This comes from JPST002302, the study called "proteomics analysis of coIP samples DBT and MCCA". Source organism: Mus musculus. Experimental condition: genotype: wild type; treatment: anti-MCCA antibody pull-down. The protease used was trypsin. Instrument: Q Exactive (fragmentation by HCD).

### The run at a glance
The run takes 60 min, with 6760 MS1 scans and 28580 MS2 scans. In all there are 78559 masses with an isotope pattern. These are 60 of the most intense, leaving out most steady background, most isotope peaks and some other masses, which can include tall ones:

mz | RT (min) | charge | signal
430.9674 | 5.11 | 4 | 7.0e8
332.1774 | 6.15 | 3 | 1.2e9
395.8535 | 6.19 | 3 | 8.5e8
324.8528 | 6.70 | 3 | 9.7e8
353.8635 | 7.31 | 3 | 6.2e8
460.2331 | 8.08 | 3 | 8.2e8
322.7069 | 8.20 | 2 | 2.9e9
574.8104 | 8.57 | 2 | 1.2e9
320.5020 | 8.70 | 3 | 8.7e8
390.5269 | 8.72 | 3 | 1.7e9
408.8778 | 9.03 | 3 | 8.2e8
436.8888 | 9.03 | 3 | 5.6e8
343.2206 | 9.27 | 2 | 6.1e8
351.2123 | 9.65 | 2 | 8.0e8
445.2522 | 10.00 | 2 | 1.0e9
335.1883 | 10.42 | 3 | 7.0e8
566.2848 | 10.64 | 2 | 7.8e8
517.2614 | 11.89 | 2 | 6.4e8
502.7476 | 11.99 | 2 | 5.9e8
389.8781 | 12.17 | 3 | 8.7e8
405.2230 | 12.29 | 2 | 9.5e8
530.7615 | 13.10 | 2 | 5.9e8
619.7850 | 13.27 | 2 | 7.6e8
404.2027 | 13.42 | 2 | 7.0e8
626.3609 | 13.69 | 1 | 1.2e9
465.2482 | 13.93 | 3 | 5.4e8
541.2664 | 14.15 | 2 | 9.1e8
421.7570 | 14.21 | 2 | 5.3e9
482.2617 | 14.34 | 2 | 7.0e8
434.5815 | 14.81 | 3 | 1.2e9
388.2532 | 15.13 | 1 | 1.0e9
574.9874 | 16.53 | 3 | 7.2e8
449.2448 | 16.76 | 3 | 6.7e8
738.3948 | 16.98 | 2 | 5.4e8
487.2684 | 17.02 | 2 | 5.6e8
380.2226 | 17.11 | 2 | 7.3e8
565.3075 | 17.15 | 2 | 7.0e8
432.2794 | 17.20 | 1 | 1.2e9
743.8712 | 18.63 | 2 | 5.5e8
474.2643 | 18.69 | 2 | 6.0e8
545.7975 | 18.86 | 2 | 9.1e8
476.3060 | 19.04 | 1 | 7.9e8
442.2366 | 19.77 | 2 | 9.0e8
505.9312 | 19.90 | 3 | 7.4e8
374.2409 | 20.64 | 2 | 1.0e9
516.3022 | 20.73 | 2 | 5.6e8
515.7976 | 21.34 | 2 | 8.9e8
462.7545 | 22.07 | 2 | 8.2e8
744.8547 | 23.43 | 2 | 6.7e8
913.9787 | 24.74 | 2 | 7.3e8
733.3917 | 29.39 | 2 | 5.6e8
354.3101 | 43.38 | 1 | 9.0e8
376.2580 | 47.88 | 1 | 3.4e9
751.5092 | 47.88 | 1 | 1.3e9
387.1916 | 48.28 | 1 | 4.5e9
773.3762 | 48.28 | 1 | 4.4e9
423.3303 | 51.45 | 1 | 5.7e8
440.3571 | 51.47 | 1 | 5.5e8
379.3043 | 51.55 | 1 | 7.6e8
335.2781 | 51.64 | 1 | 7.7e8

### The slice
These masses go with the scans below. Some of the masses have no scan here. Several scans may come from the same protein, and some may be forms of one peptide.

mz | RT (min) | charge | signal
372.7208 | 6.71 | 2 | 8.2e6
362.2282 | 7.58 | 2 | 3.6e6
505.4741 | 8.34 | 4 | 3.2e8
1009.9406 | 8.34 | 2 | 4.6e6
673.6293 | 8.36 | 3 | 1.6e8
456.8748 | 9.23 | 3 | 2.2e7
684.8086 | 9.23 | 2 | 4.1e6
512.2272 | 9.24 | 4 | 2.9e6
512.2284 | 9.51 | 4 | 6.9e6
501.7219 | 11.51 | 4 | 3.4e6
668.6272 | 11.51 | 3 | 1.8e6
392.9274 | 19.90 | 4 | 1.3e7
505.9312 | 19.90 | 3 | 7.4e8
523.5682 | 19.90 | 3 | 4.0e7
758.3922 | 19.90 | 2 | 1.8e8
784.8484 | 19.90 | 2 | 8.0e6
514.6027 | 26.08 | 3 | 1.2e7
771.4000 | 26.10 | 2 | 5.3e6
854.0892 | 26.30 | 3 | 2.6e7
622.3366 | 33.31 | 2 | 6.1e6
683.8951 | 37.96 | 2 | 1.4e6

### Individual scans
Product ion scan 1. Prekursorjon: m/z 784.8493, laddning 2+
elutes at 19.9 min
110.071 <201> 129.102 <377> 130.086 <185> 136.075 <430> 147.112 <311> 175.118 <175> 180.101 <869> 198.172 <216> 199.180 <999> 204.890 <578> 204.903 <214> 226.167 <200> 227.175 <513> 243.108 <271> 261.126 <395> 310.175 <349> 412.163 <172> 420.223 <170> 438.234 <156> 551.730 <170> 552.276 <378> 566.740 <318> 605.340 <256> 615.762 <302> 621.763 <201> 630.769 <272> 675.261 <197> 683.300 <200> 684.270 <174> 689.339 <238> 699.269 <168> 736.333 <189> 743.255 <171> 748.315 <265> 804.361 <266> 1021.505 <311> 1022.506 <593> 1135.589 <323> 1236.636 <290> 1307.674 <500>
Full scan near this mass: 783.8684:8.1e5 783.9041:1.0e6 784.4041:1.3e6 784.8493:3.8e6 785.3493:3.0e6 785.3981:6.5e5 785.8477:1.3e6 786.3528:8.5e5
Fragment assignments: [(199.180, "a2"), (227.175, "b2"), (136.075, "Imm-Y"), (552.276, "y4"), (129.102, "y1-H2O"), (310.175, "y2"), (147.112, "y1"), (804.361, "y6"), (689.339, "y5"), (110.071, "Imm-H"), (130.086, "y1-NH3"), (420.223, "y3-H2O"), (438.234, "y3")]
Match: LLGSLDIDHNQYK with an iron(III) ion in place of three protons (+52.911 Da); the site is not settled
How sure: fairly high

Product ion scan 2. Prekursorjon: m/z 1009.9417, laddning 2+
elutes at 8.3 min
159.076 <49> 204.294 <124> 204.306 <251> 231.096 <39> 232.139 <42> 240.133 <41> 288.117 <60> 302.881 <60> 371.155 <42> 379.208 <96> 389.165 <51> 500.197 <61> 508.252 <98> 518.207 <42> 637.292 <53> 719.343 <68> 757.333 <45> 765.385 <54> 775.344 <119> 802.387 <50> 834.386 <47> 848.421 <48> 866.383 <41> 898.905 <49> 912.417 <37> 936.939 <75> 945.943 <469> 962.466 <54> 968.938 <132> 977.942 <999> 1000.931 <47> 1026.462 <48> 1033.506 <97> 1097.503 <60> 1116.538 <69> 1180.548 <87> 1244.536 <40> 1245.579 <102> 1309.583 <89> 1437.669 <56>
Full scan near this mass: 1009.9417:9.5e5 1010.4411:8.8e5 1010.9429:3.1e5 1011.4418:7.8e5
Fragment assignments: [(977.942, "prec-CH4SO 2+"), (775.344, "b7"), (508.252, "y4"), (1033.506, "y9-CH4SO"), (379.208, "y3"), (1309.583, "y11-CH4SO"), (500.197, "b5-H2O"), (1097.503, "y9"), (288.117, "b3"), (1437.669, "y12-CH4SO"), (765.385, "y6"), (962.466, "y8-CH4SO"), (637.292, "y5"), (389.165, "b4"), (159.076, "b2"), (848.421, "y7-CH4SO"), (1026.462, "y8"), (834.386, "y14-CH4SO 2+"), (1000.931, "prec-H2O 2+"), (757.333, "b7-H2O"), (232.139, "y2"), (371.155, "b4-H2O"), (518.207, "b5"), (866.383, "y14 2+"), (1244.536, "y10"), (912.417, "y7")]
Match: SAETEKEM[Oxidation]ANM[Oxidation]KEEFGR
How sure: high

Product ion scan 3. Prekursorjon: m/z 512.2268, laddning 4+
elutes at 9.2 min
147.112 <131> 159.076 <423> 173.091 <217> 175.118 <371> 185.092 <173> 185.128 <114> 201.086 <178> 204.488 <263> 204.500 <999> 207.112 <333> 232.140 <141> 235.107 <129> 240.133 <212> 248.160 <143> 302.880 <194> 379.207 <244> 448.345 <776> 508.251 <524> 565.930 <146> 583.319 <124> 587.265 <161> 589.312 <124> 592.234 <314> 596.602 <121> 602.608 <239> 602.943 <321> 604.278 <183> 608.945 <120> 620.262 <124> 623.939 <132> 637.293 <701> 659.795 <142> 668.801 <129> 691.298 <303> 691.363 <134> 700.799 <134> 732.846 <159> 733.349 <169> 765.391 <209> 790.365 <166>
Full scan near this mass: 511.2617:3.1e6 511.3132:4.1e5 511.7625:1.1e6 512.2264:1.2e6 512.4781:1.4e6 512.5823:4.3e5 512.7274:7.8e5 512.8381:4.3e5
Fragment assignments: [(637.293, "y5"), (508.251, "y4"), (159.076, "b2"), (175.118, "y1"), (379.207, "y3"), (765.391, "y6"), (232.140, "y2"), (620.262, "y5-NH3")]
Match: SAETEK[Carbamyl]EM[Oxidation]ANMKEEFGR
How sure: very low
Close rivals: SAETEKEMANM[Oxidation]K[Carbamyl]EEFGR - very low; SAETEK[Carbamyl]EMANM[Oxidation]KEEFGR - very low
The fragments leave the site open.

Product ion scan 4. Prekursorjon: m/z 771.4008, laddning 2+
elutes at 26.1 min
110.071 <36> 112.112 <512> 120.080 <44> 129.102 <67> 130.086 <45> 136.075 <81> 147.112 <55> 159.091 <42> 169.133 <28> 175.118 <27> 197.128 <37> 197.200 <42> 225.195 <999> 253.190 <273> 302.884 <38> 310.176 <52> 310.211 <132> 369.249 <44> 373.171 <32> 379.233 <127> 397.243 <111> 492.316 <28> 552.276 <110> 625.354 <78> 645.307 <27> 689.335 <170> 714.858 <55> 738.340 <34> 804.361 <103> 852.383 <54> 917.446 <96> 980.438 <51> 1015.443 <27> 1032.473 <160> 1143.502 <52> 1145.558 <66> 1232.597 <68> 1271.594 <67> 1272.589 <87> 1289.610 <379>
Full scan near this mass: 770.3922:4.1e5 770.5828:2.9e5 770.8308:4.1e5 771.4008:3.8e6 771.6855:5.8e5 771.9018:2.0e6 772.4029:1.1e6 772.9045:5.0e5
Fragment assignments: [(225.195, "a2"), (112.112, "a1"), (1289.610, "y11"), (253.190, "b2"), (689.335, "y5"), (1032.473, "y8"), (310.211, "b3"), (379.233, "b4-H2O"), (397.243, "b4"), (552.276, "y4"), (804.361, "y6"), (917.446, "y7"), (1272.589, "y11-NH3"), (136.075, "Imm-Y"), (625.354, "b6"), (1232.597, "y10"), (129.102, "y1-H2O"), (1271.594, "y11-H2O"), (1145.558, "y9"), (147.112, "y1"), (310.176, "y2"), (130.086, "y1-NH3"), (369.249, "a4"), (110.071, "Imm-H"), (373.171, "internal GSLD"), (492.316, "b5-H2O"), (645.307, "y11 2+"), (1015.443, "y8-NH3")]
Match: [Delta:H(2)C(2)]-LLGSLDIDHNQYK
How sure: very low

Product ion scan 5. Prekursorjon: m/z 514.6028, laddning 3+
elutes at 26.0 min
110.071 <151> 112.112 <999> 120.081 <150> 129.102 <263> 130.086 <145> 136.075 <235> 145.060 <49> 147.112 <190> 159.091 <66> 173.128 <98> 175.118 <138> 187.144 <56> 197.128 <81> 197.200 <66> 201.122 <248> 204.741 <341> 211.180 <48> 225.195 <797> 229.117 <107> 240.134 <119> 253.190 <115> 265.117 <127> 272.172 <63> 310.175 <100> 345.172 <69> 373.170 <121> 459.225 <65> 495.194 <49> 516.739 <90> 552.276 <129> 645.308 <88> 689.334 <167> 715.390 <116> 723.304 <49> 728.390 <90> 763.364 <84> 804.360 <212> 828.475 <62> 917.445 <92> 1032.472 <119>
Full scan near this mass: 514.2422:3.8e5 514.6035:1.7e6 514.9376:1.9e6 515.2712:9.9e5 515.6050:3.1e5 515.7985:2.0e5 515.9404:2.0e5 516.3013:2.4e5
Against scan 1, this peptide measures about 26.90 Da lighter. The peaks in common include that scan's y1, y2, y4, y5 and y6.
Fragment assignments: [(112.112, "a1"), (225.195, "a2"), (129.102, "y1-H2O"), (201.122, "internal SL"), (136.075, "Imm-Y"), (804.360, "y6"), (147.112, "y1"), (689.334, "y5"), (110.071, "Imm-H"), (130.086, "y1-NH3"), (552.276, "y4"), (373.170, "internal GSLD"), (1032.472, "y8"), (253.190, "b2"), (229.117, "internal LD"), (310.175, "y2"), (173.128, "internal SL-CO"), (917.445, "y7"), (516.739, "y8 2+"), (645.308, "y11 2+"), (345.172, "y5 2+"), (459.225, "y7 2+"), (145.060, "internal GS"), (495.194, "internal DHNQ")]
Match: [Delta:H(2)C(2)]-LLGSLDIDHNQYK
How sure: fairly high

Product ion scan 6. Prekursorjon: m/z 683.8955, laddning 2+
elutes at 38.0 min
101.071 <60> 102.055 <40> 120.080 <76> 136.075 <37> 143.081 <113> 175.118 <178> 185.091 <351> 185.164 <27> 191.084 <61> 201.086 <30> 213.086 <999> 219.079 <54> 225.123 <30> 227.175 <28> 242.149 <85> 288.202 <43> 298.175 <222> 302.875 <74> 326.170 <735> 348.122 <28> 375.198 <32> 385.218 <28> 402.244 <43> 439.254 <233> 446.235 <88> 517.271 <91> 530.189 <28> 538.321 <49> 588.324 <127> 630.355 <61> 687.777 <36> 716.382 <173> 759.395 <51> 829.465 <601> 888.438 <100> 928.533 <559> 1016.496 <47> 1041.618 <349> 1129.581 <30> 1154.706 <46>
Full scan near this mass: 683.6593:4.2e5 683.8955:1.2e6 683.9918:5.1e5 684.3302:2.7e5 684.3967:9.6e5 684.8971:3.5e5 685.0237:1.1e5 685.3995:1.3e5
Fragment assignments: [(213.086, "b2"), (326.170, "b3"), (829.465, "y6"), (928.533, "y7"), (185.091, "a2"), (1041.618, "y8"), (439.254, "b4"), (298.175, "a3"), (175.118, "y1"), (716.382, "y5"), (588.324, "y4"), (242.149, "internal IQ"), (101.071, "Imm-Q"), (538.321, "b5"), (1154.706, "y9"), (288.202, "y2"), (402.244, "y3"), (227.175, "internal LL"), (385.218, "y3-NH3")]
Match: [Delta:H(2)C(2)]-DALLVIQWNIR
How sure: fairly high

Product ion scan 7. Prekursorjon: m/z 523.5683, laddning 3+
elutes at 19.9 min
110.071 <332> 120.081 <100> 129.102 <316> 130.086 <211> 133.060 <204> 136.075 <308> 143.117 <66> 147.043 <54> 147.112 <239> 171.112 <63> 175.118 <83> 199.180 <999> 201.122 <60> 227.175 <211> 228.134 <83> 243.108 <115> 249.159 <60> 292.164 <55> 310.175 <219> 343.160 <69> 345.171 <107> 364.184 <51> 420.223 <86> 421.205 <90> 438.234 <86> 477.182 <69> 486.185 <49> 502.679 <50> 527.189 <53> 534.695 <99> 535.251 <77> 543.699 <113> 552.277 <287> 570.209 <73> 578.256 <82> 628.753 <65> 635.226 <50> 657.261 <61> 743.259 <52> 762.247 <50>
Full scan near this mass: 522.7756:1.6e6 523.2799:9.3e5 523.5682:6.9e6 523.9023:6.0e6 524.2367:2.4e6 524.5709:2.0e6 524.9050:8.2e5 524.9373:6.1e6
The same neutral mass as scan 1, at another charge and at about the same time. The peaks in common include scan 1's b2, y1, y2, y3 and y4.
Fragment assignments: [(199.180, "a2"), (110.071, "Imm-H"), (129.102, "y1-H2O"), (136.075, "Imm-Y"), (552.277, "y4"), (147.112, "y1"), (310.175, "y2"), (227.175, "b2"), (130.086, "y1-NH3"), (243.108, "internal NQ"), (345.171, "y5 2+"), (421.205, "y3-NH3"), (438.234, "y3"), (420.223, "y3-H2O"), (535.251, "y4-NH3"), (143.117, "internal LG-CO"), (171.112, "internal LG"), (201.122, "internal SL"), (292.164, "y2-H2O")]
Match: LLGSLDIDHNQYK, carrying an iron(III) ion in place of three protons (+52.911 Da) at an undetermined site
How sure: fairly high

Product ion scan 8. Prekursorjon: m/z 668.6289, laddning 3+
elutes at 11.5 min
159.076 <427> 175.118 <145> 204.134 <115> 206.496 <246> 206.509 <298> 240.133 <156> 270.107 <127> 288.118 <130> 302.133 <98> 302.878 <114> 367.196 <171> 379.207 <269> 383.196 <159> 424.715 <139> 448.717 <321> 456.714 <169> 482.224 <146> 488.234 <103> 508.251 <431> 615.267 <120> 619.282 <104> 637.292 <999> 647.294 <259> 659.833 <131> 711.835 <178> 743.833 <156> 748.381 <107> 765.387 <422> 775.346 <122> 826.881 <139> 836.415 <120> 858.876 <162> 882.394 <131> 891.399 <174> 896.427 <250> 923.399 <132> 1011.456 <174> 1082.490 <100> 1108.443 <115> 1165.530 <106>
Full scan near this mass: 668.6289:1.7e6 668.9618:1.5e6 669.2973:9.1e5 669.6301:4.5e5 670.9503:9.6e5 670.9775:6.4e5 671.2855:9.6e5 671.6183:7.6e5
Against scan 2, this peptide measures about 15.00 Da lighter. Recurring here: scan 2's b2, b3, b7, y3, y4, y5 and y6. Shifted by that mass, divided by the ion's charge: scan 2's y8 to 1011.456, y9 to 1082.490, y14 2+ to 858.876.
Fragment assignments: [(637.292, "y5"), (508.251, "y4"), (159.076, "b2"), (765.387, "y6"), (448.717, "y7 2+"), (379.207, "y3"), (647.294, "prec-CH4SO 3+"), (896.427, "y7"), (711.835, "y12-CH4SO 2+"), (891.399, "y15-CH4SO 2+"), (1011.456, "y8"), (858.876, "y14 2+"), (383.196, "y6 2+"), (743.833, "y12 2+"), (175.118, "y1"), (826.881, "y14-CH4SO 2+"), (923.399, "y15 2+"), (288.118, "b3"), (270.107, "b3-H2O"), (775.346, "b7"), (615.267, "y10 2+"), (1108.443, "b10"), (1165.530, "y10-CH4SO"), (619.282, "y5-H2O"), (488.234, "internal ETEK"), (1082.490, "y9"), (302.133, "internal AET")]
Match: SAETEKEM[Oxidation]AN[Deamidated]MKEEFGR
How sure: high

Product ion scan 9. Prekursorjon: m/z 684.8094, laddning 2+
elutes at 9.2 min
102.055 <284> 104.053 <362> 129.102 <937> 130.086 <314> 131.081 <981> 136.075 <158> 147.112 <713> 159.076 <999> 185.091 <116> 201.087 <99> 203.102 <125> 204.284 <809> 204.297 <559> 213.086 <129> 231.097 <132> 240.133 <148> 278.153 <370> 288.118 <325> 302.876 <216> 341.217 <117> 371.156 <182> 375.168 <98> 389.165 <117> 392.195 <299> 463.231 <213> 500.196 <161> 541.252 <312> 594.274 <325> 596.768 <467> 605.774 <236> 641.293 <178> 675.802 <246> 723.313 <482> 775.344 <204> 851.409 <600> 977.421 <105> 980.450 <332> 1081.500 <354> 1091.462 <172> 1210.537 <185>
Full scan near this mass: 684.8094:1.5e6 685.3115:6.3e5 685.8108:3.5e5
Against scan 2, this peptide measures about 650.26 Da lighter. The peaks in common include scan 2's b2, b3, b4 and b7. Shifted by that mass, divided by the ion's charge: that scan's y10 to 594.274 (y5 here), y14 2+ to 541.252 (y9 2+ here).
Fragment assignments: [(159.076, "b2"), (131.081, "a2"), (129.102, "y1-H2O"), (147.112, "y1"), (851.409, "y7"), (723.313, "y6"), (596.768, "y10-H2O 2+"), (278.153, "y2"), (104.053, "Imm-M"), (1081.500, "y9"), (980.450, "y8"), (288.118, "b3"), (594.274, "y5"), (130.086, "y1-NH3"), (541.252, "y9 2+"), (392.195, "y3"), (102.055, "Imm-E"), (675.802, "prec-H2O 2+"), (605.774, "y10 2+"), (463.231, "y4"), (775.344, "b7"), (1210.537, "y10"), (371.156, "b4-H2O"), (641.293, "y11 2+"), (1091.462, "b10"), (500.196, "b5-H2O"), (231.097, "internal ET"), (213.086, "internal ET-H2O"), (203.102, "internal ET-CO"), (389.165, "b4"), (977.421, "b9"), (201.087, "internal AE"), (375.168, "y3-NH3")]
Match: SAETEKEMANMK
How sure: high

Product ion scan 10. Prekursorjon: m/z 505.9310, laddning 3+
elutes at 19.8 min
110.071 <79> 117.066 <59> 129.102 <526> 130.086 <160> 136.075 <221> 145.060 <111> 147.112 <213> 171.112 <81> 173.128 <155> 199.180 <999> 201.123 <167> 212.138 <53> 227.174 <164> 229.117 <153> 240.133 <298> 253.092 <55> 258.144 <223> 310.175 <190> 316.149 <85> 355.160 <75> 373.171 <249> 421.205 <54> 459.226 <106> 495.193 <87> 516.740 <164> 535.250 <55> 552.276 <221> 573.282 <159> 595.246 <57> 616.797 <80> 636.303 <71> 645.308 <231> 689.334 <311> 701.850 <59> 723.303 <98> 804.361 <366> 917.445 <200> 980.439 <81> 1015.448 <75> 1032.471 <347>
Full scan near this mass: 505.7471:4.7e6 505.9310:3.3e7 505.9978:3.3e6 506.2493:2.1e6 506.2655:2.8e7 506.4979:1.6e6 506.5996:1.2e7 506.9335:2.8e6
Compared with scan 5, this peptide measures about 26.02 Da lighter. Shared peaks include scan 5's y4, y5, y6, y7, y7 2+, y8, y8 2+ and y11 2+. Moved by the same mass: that scan's b2 to 227.174.
Fragment assignments: [(199.180, "a2"), (129.102, "y1-H2O"), (804.361, "y6"), (1032.471, "y8"), (689.334, "y5"), (240.133, "internal LGS-H2O"), (373.171, "internal GSLD"), (645.308, "y11 2+"), (258.144, "internal LGS"), (136.075, "Imm-Y"), (552.276, "y4"), (147.112, "y1"), (917.445, "y7"), (310.175, "y2"), (201.123, "internal SL"), (227.174, "b2"), (516.740, "y8 2+"), (130.086, "y1-NH3"), (573.282, "y9 2+"), (173.128, "internal SL-CO"), (229.117, "internal LD"), (145.060, "internal GS"), (459.226, "y7 2+"), (495.193, "internal DHNQ"), (316.149, "internal SLD"), (171.112, "internal LG"), (616.797, "y10 2+"), (110.071, "Imm-H"), (1015.448, "y8-NH3"), (636.303, "y11-H2O 2+"), (701.850, "y12 2+"), (117.066, "internal GS-CO"), (535.250, "y4-NH3"), (253.092, "internal DH"), (421.205, "y3-NH3")]
Match: LLGSLDIDHNQYK
How sure: high

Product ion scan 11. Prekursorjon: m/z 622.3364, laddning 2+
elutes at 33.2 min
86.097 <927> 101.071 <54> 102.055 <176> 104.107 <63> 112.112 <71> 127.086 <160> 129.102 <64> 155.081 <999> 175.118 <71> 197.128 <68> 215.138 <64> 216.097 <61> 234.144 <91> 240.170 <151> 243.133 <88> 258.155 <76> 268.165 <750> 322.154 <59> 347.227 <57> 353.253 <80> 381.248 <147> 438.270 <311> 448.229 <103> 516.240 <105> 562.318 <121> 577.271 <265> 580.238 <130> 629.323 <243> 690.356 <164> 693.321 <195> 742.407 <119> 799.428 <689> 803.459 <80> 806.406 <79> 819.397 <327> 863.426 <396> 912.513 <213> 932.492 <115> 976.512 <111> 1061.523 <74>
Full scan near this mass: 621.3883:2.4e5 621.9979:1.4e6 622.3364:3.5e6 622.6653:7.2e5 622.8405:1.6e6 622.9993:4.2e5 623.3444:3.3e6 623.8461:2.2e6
Fragment assignments: [(155.081, "b2"), (86.097, "Imm-L/I"), (268.165, "b3"), (799.428, "y7-CH4SO"), (863.426, "y7"), (438.270, "b5"), (629.323, "y5-CH4SO"), (912.513, "y8-CH4SO"), (693.321, "y5"), (102.055, "Imm-E"), (127.086, "a2"), (240.170, "a3"), (381.248, "b4"), (580.238, "y4"), (742.407, "y6-CH4SO"), (976.512, "y8"), (516.240, "y4-CH4SO"), (243.133, "internal LE"), (353.253, "a4"), (806.406, "y6"), (258.155, "y2-CH4SO"), (175.118, "y1"), (215.138, "internal LE-CO"), (322.154, "y2")]
Match: [Delta:H(2)C(2)]-AGLLGLLEEM[Oxidation]R
How sure: fairly high

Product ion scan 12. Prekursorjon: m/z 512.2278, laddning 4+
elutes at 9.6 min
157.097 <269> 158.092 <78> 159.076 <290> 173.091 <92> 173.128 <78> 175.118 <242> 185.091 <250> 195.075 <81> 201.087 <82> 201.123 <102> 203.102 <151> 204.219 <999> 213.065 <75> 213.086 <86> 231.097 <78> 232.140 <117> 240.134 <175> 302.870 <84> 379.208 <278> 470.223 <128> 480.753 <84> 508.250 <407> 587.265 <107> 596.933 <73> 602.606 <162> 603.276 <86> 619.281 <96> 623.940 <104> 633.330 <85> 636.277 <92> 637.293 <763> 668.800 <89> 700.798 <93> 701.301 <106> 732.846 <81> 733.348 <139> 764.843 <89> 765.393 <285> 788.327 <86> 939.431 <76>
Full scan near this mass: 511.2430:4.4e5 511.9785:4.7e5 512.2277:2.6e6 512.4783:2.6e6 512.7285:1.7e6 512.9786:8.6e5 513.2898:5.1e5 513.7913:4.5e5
Relative to scan 2, this peptide measures about 27.01 Da heavier. Shared peaks include that scan's b2, y2, y3, y4 and y5. Moved by the same mass: that scan's y7 to 939.431.
Fragment assignments: [(637.293, "y5"), (508.250, "y4"), (159.076, "b2"), (379.208, "y3"), (175.118, "y1"), (203.102, "internal ET-CO"), (733.348, "y12-CH4SO 2+ 13C"), (470.223, "y7 2+"), (232.140, "y2"), (701.301, "y11 2+ 13C"), (619.281, "y5-H2O"), (700.798, "y11 2+"), (636.277, "y10 2+"), (173.091, "internal AE-CO"), (668.800, "y11-CH4SO 2+"), (764.843, "y12 2+"), (213.086, "internal ET-H2O"), (201.087, "internal AE"), (732.846, "y12-CH4SO 2+"), (231.097, "internal ET"), (158.092, "y1-NH3"), (939.431, "y7")]
Match: SAETEKEM[Oxidation]ANMK[Carbamyl]EEFGR
How sure: medium

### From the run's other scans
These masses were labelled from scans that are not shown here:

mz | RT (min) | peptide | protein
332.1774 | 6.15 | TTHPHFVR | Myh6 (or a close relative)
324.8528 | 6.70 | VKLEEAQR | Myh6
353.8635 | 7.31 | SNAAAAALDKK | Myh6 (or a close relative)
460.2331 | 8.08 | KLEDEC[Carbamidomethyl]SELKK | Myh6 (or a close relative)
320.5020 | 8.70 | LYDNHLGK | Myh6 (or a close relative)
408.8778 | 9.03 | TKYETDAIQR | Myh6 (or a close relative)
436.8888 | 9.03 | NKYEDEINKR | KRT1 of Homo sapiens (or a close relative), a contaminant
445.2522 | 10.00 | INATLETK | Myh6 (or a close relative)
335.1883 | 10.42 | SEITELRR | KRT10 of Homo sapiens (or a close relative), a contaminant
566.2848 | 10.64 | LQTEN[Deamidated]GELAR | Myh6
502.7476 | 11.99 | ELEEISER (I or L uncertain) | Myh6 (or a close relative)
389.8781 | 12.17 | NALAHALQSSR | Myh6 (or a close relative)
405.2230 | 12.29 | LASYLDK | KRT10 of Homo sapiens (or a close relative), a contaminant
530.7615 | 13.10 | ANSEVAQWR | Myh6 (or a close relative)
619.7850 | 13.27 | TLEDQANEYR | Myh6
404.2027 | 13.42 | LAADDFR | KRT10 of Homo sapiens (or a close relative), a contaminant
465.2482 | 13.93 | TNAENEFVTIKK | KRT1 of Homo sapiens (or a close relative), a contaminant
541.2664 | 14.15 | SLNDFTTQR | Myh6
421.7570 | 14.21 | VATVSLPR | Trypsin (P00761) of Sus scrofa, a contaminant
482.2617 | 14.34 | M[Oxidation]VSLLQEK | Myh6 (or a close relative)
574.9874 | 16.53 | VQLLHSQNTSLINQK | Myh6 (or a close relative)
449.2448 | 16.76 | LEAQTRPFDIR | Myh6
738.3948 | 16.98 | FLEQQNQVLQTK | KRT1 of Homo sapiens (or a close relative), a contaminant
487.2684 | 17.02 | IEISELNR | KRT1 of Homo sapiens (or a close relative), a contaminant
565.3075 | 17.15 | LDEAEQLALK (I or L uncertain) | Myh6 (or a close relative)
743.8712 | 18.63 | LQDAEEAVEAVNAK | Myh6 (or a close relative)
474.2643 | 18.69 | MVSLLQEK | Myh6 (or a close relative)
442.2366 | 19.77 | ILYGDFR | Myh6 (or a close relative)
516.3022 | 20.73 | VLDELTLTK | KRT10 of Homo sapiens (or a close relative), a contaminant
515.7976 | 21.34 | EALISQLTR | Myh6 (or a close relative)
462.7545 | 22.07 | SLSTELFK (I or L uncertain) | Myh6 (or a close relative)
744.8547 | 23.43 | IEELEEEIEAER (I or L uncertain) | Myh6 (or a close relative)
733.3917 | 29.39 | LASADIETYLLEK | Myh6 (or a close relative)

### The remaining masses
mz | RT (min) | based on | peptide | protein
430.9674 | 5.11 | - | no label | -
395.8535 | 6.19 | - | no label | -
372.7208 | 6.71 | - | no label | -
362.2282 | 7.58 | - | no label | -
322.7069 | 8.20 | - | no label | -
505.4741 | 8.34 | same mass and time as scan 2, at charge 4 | SAETEKEM[Oxidation]ANM[Oxidation]KEEFGR | Myh6
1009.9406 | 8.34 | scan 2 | SAETEKEM[Oxidation]ANM[Oxidation]KEEFGR | Myh6
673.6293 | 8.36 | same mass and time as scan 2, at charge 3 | SAETEKEM[Oxidation]ANM[Oxidation]KEEFGR | Myh6
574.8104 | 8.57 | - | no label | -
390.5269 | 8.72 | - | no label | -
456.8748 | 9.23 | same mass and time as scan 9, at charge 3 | SAETEKEMANMK | Myh6 (or a close relative)
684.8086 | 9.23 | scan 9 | SAETEKEMANMK | Myh6 (or a close relative)
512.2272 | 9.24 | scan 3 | SAETEK[Carbamyl]EM[Oxidation]ANMKEEFGR (only a guess) | Myh6, if the peptide is right
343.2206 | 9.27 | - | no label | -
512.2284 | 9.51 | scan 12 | SAETEKEM[Oxidation]ANMK[Carbamyl]EEFGR (uncertain) | Myh6, if the peptide is right
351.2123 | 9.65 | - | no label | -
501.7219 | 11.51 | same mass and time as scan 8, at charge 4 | SAETEKEM[Oxidation]AN[Deamidated]MKEEFGR | Myh6
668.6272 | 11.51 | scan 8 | SAETEKEM[Oxidation]AN[Deamidated]MKEEFGR | Myh6
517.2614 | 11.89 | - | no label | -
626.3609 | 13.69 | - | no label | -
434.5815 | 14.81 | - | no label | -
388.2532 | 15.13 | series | probably a PEG-type polymer or detergent, in a series 44.026 Da apart in neutral mass | -
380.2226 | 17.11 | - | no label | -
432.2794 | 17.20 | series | probably a PEG-type polymer or detergent, in a series 44.026 Da apart in neutral mass | -
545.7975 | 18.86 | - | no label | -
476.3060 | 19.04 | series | probably a PEG-type polymer or detergent, in a series 44.026 Da apart in neutral mass | -
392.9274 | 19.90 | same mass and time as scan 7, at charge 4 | LLGSLDIDHNQYK with an iron(III) ion in place of three protons (+52.911 Da); the site is not settled | Myh6 (or a close relative)
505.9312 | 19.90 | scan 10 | LLGSLDIDHNQYK | Myh6 (or a close relative)
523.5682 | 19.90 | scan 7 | LLGSLDIDHNQYK with an iron(III) ion in place of three protons (+52.911 Da) (unlocalised) | Myh6 (or a close relative)
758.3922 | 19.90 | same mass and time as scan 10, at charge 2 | LLGSLDIDHNQYK | Myh6 (or a close relative)
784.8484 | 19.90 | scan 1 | LLGSLDIDHNQYK with an iron(III) ion in place of three protons (+52.911 Da) (unlocalised) | Myh6 (or a close relative)
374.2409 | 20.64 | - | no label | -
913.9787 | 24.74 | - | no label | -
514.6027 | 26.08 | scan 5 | [Delta:H(2)C(2)]-LLGSLDIDHNQYK | Myh6 (or a close relative)
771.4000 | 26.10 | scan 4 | [Delta:H(2)C(2)]-LLGSLDIDHNQYK (only a guess) | Myh6 (or a close relative), if the peptide is right
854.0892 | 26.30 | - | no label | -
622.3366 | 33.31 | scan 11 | [Delta:H(2)C(2)]-AGLLGLLEEM[Oxidation]R | Myh6 (or a close relative)
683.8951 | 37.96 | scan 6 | [Delta:H(2)C(2)]-DALLVIQWNIR | Myh6
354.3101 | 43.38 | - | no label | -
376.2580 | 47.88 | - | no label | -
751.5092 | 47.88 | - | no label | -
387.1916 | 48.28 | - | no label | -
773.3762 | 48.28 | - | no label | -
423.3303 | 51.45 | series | probably a PEG-type polymer or detergent, in a series 44.026 Da apart in neutral mass | -
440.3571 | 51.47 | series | probably a PEG-type polymer or detergent, in a series 44.026 Da apart in neutral mass | -
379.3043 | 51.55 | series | probably a PEG-type polymer or detergent, in a series 44.026 Da apart in neutral mass | -
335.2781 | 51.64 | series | probably a PEG-type polymer or detergent, in a series 44.026 Da apart in neutral mass | -

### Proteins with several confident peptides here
- Scans 1, 2, 5, 6, 7, 8, 9, 10 and 11: 5 peptides of Myosin-6 (Myh6, Q02566). These scans cover residues 747-759, 769-779, 811-821 and 844-860 of its 1938 residues. 3 of the peptides could also come from a close relative. Scans 3, 4 and 12 may belong here too.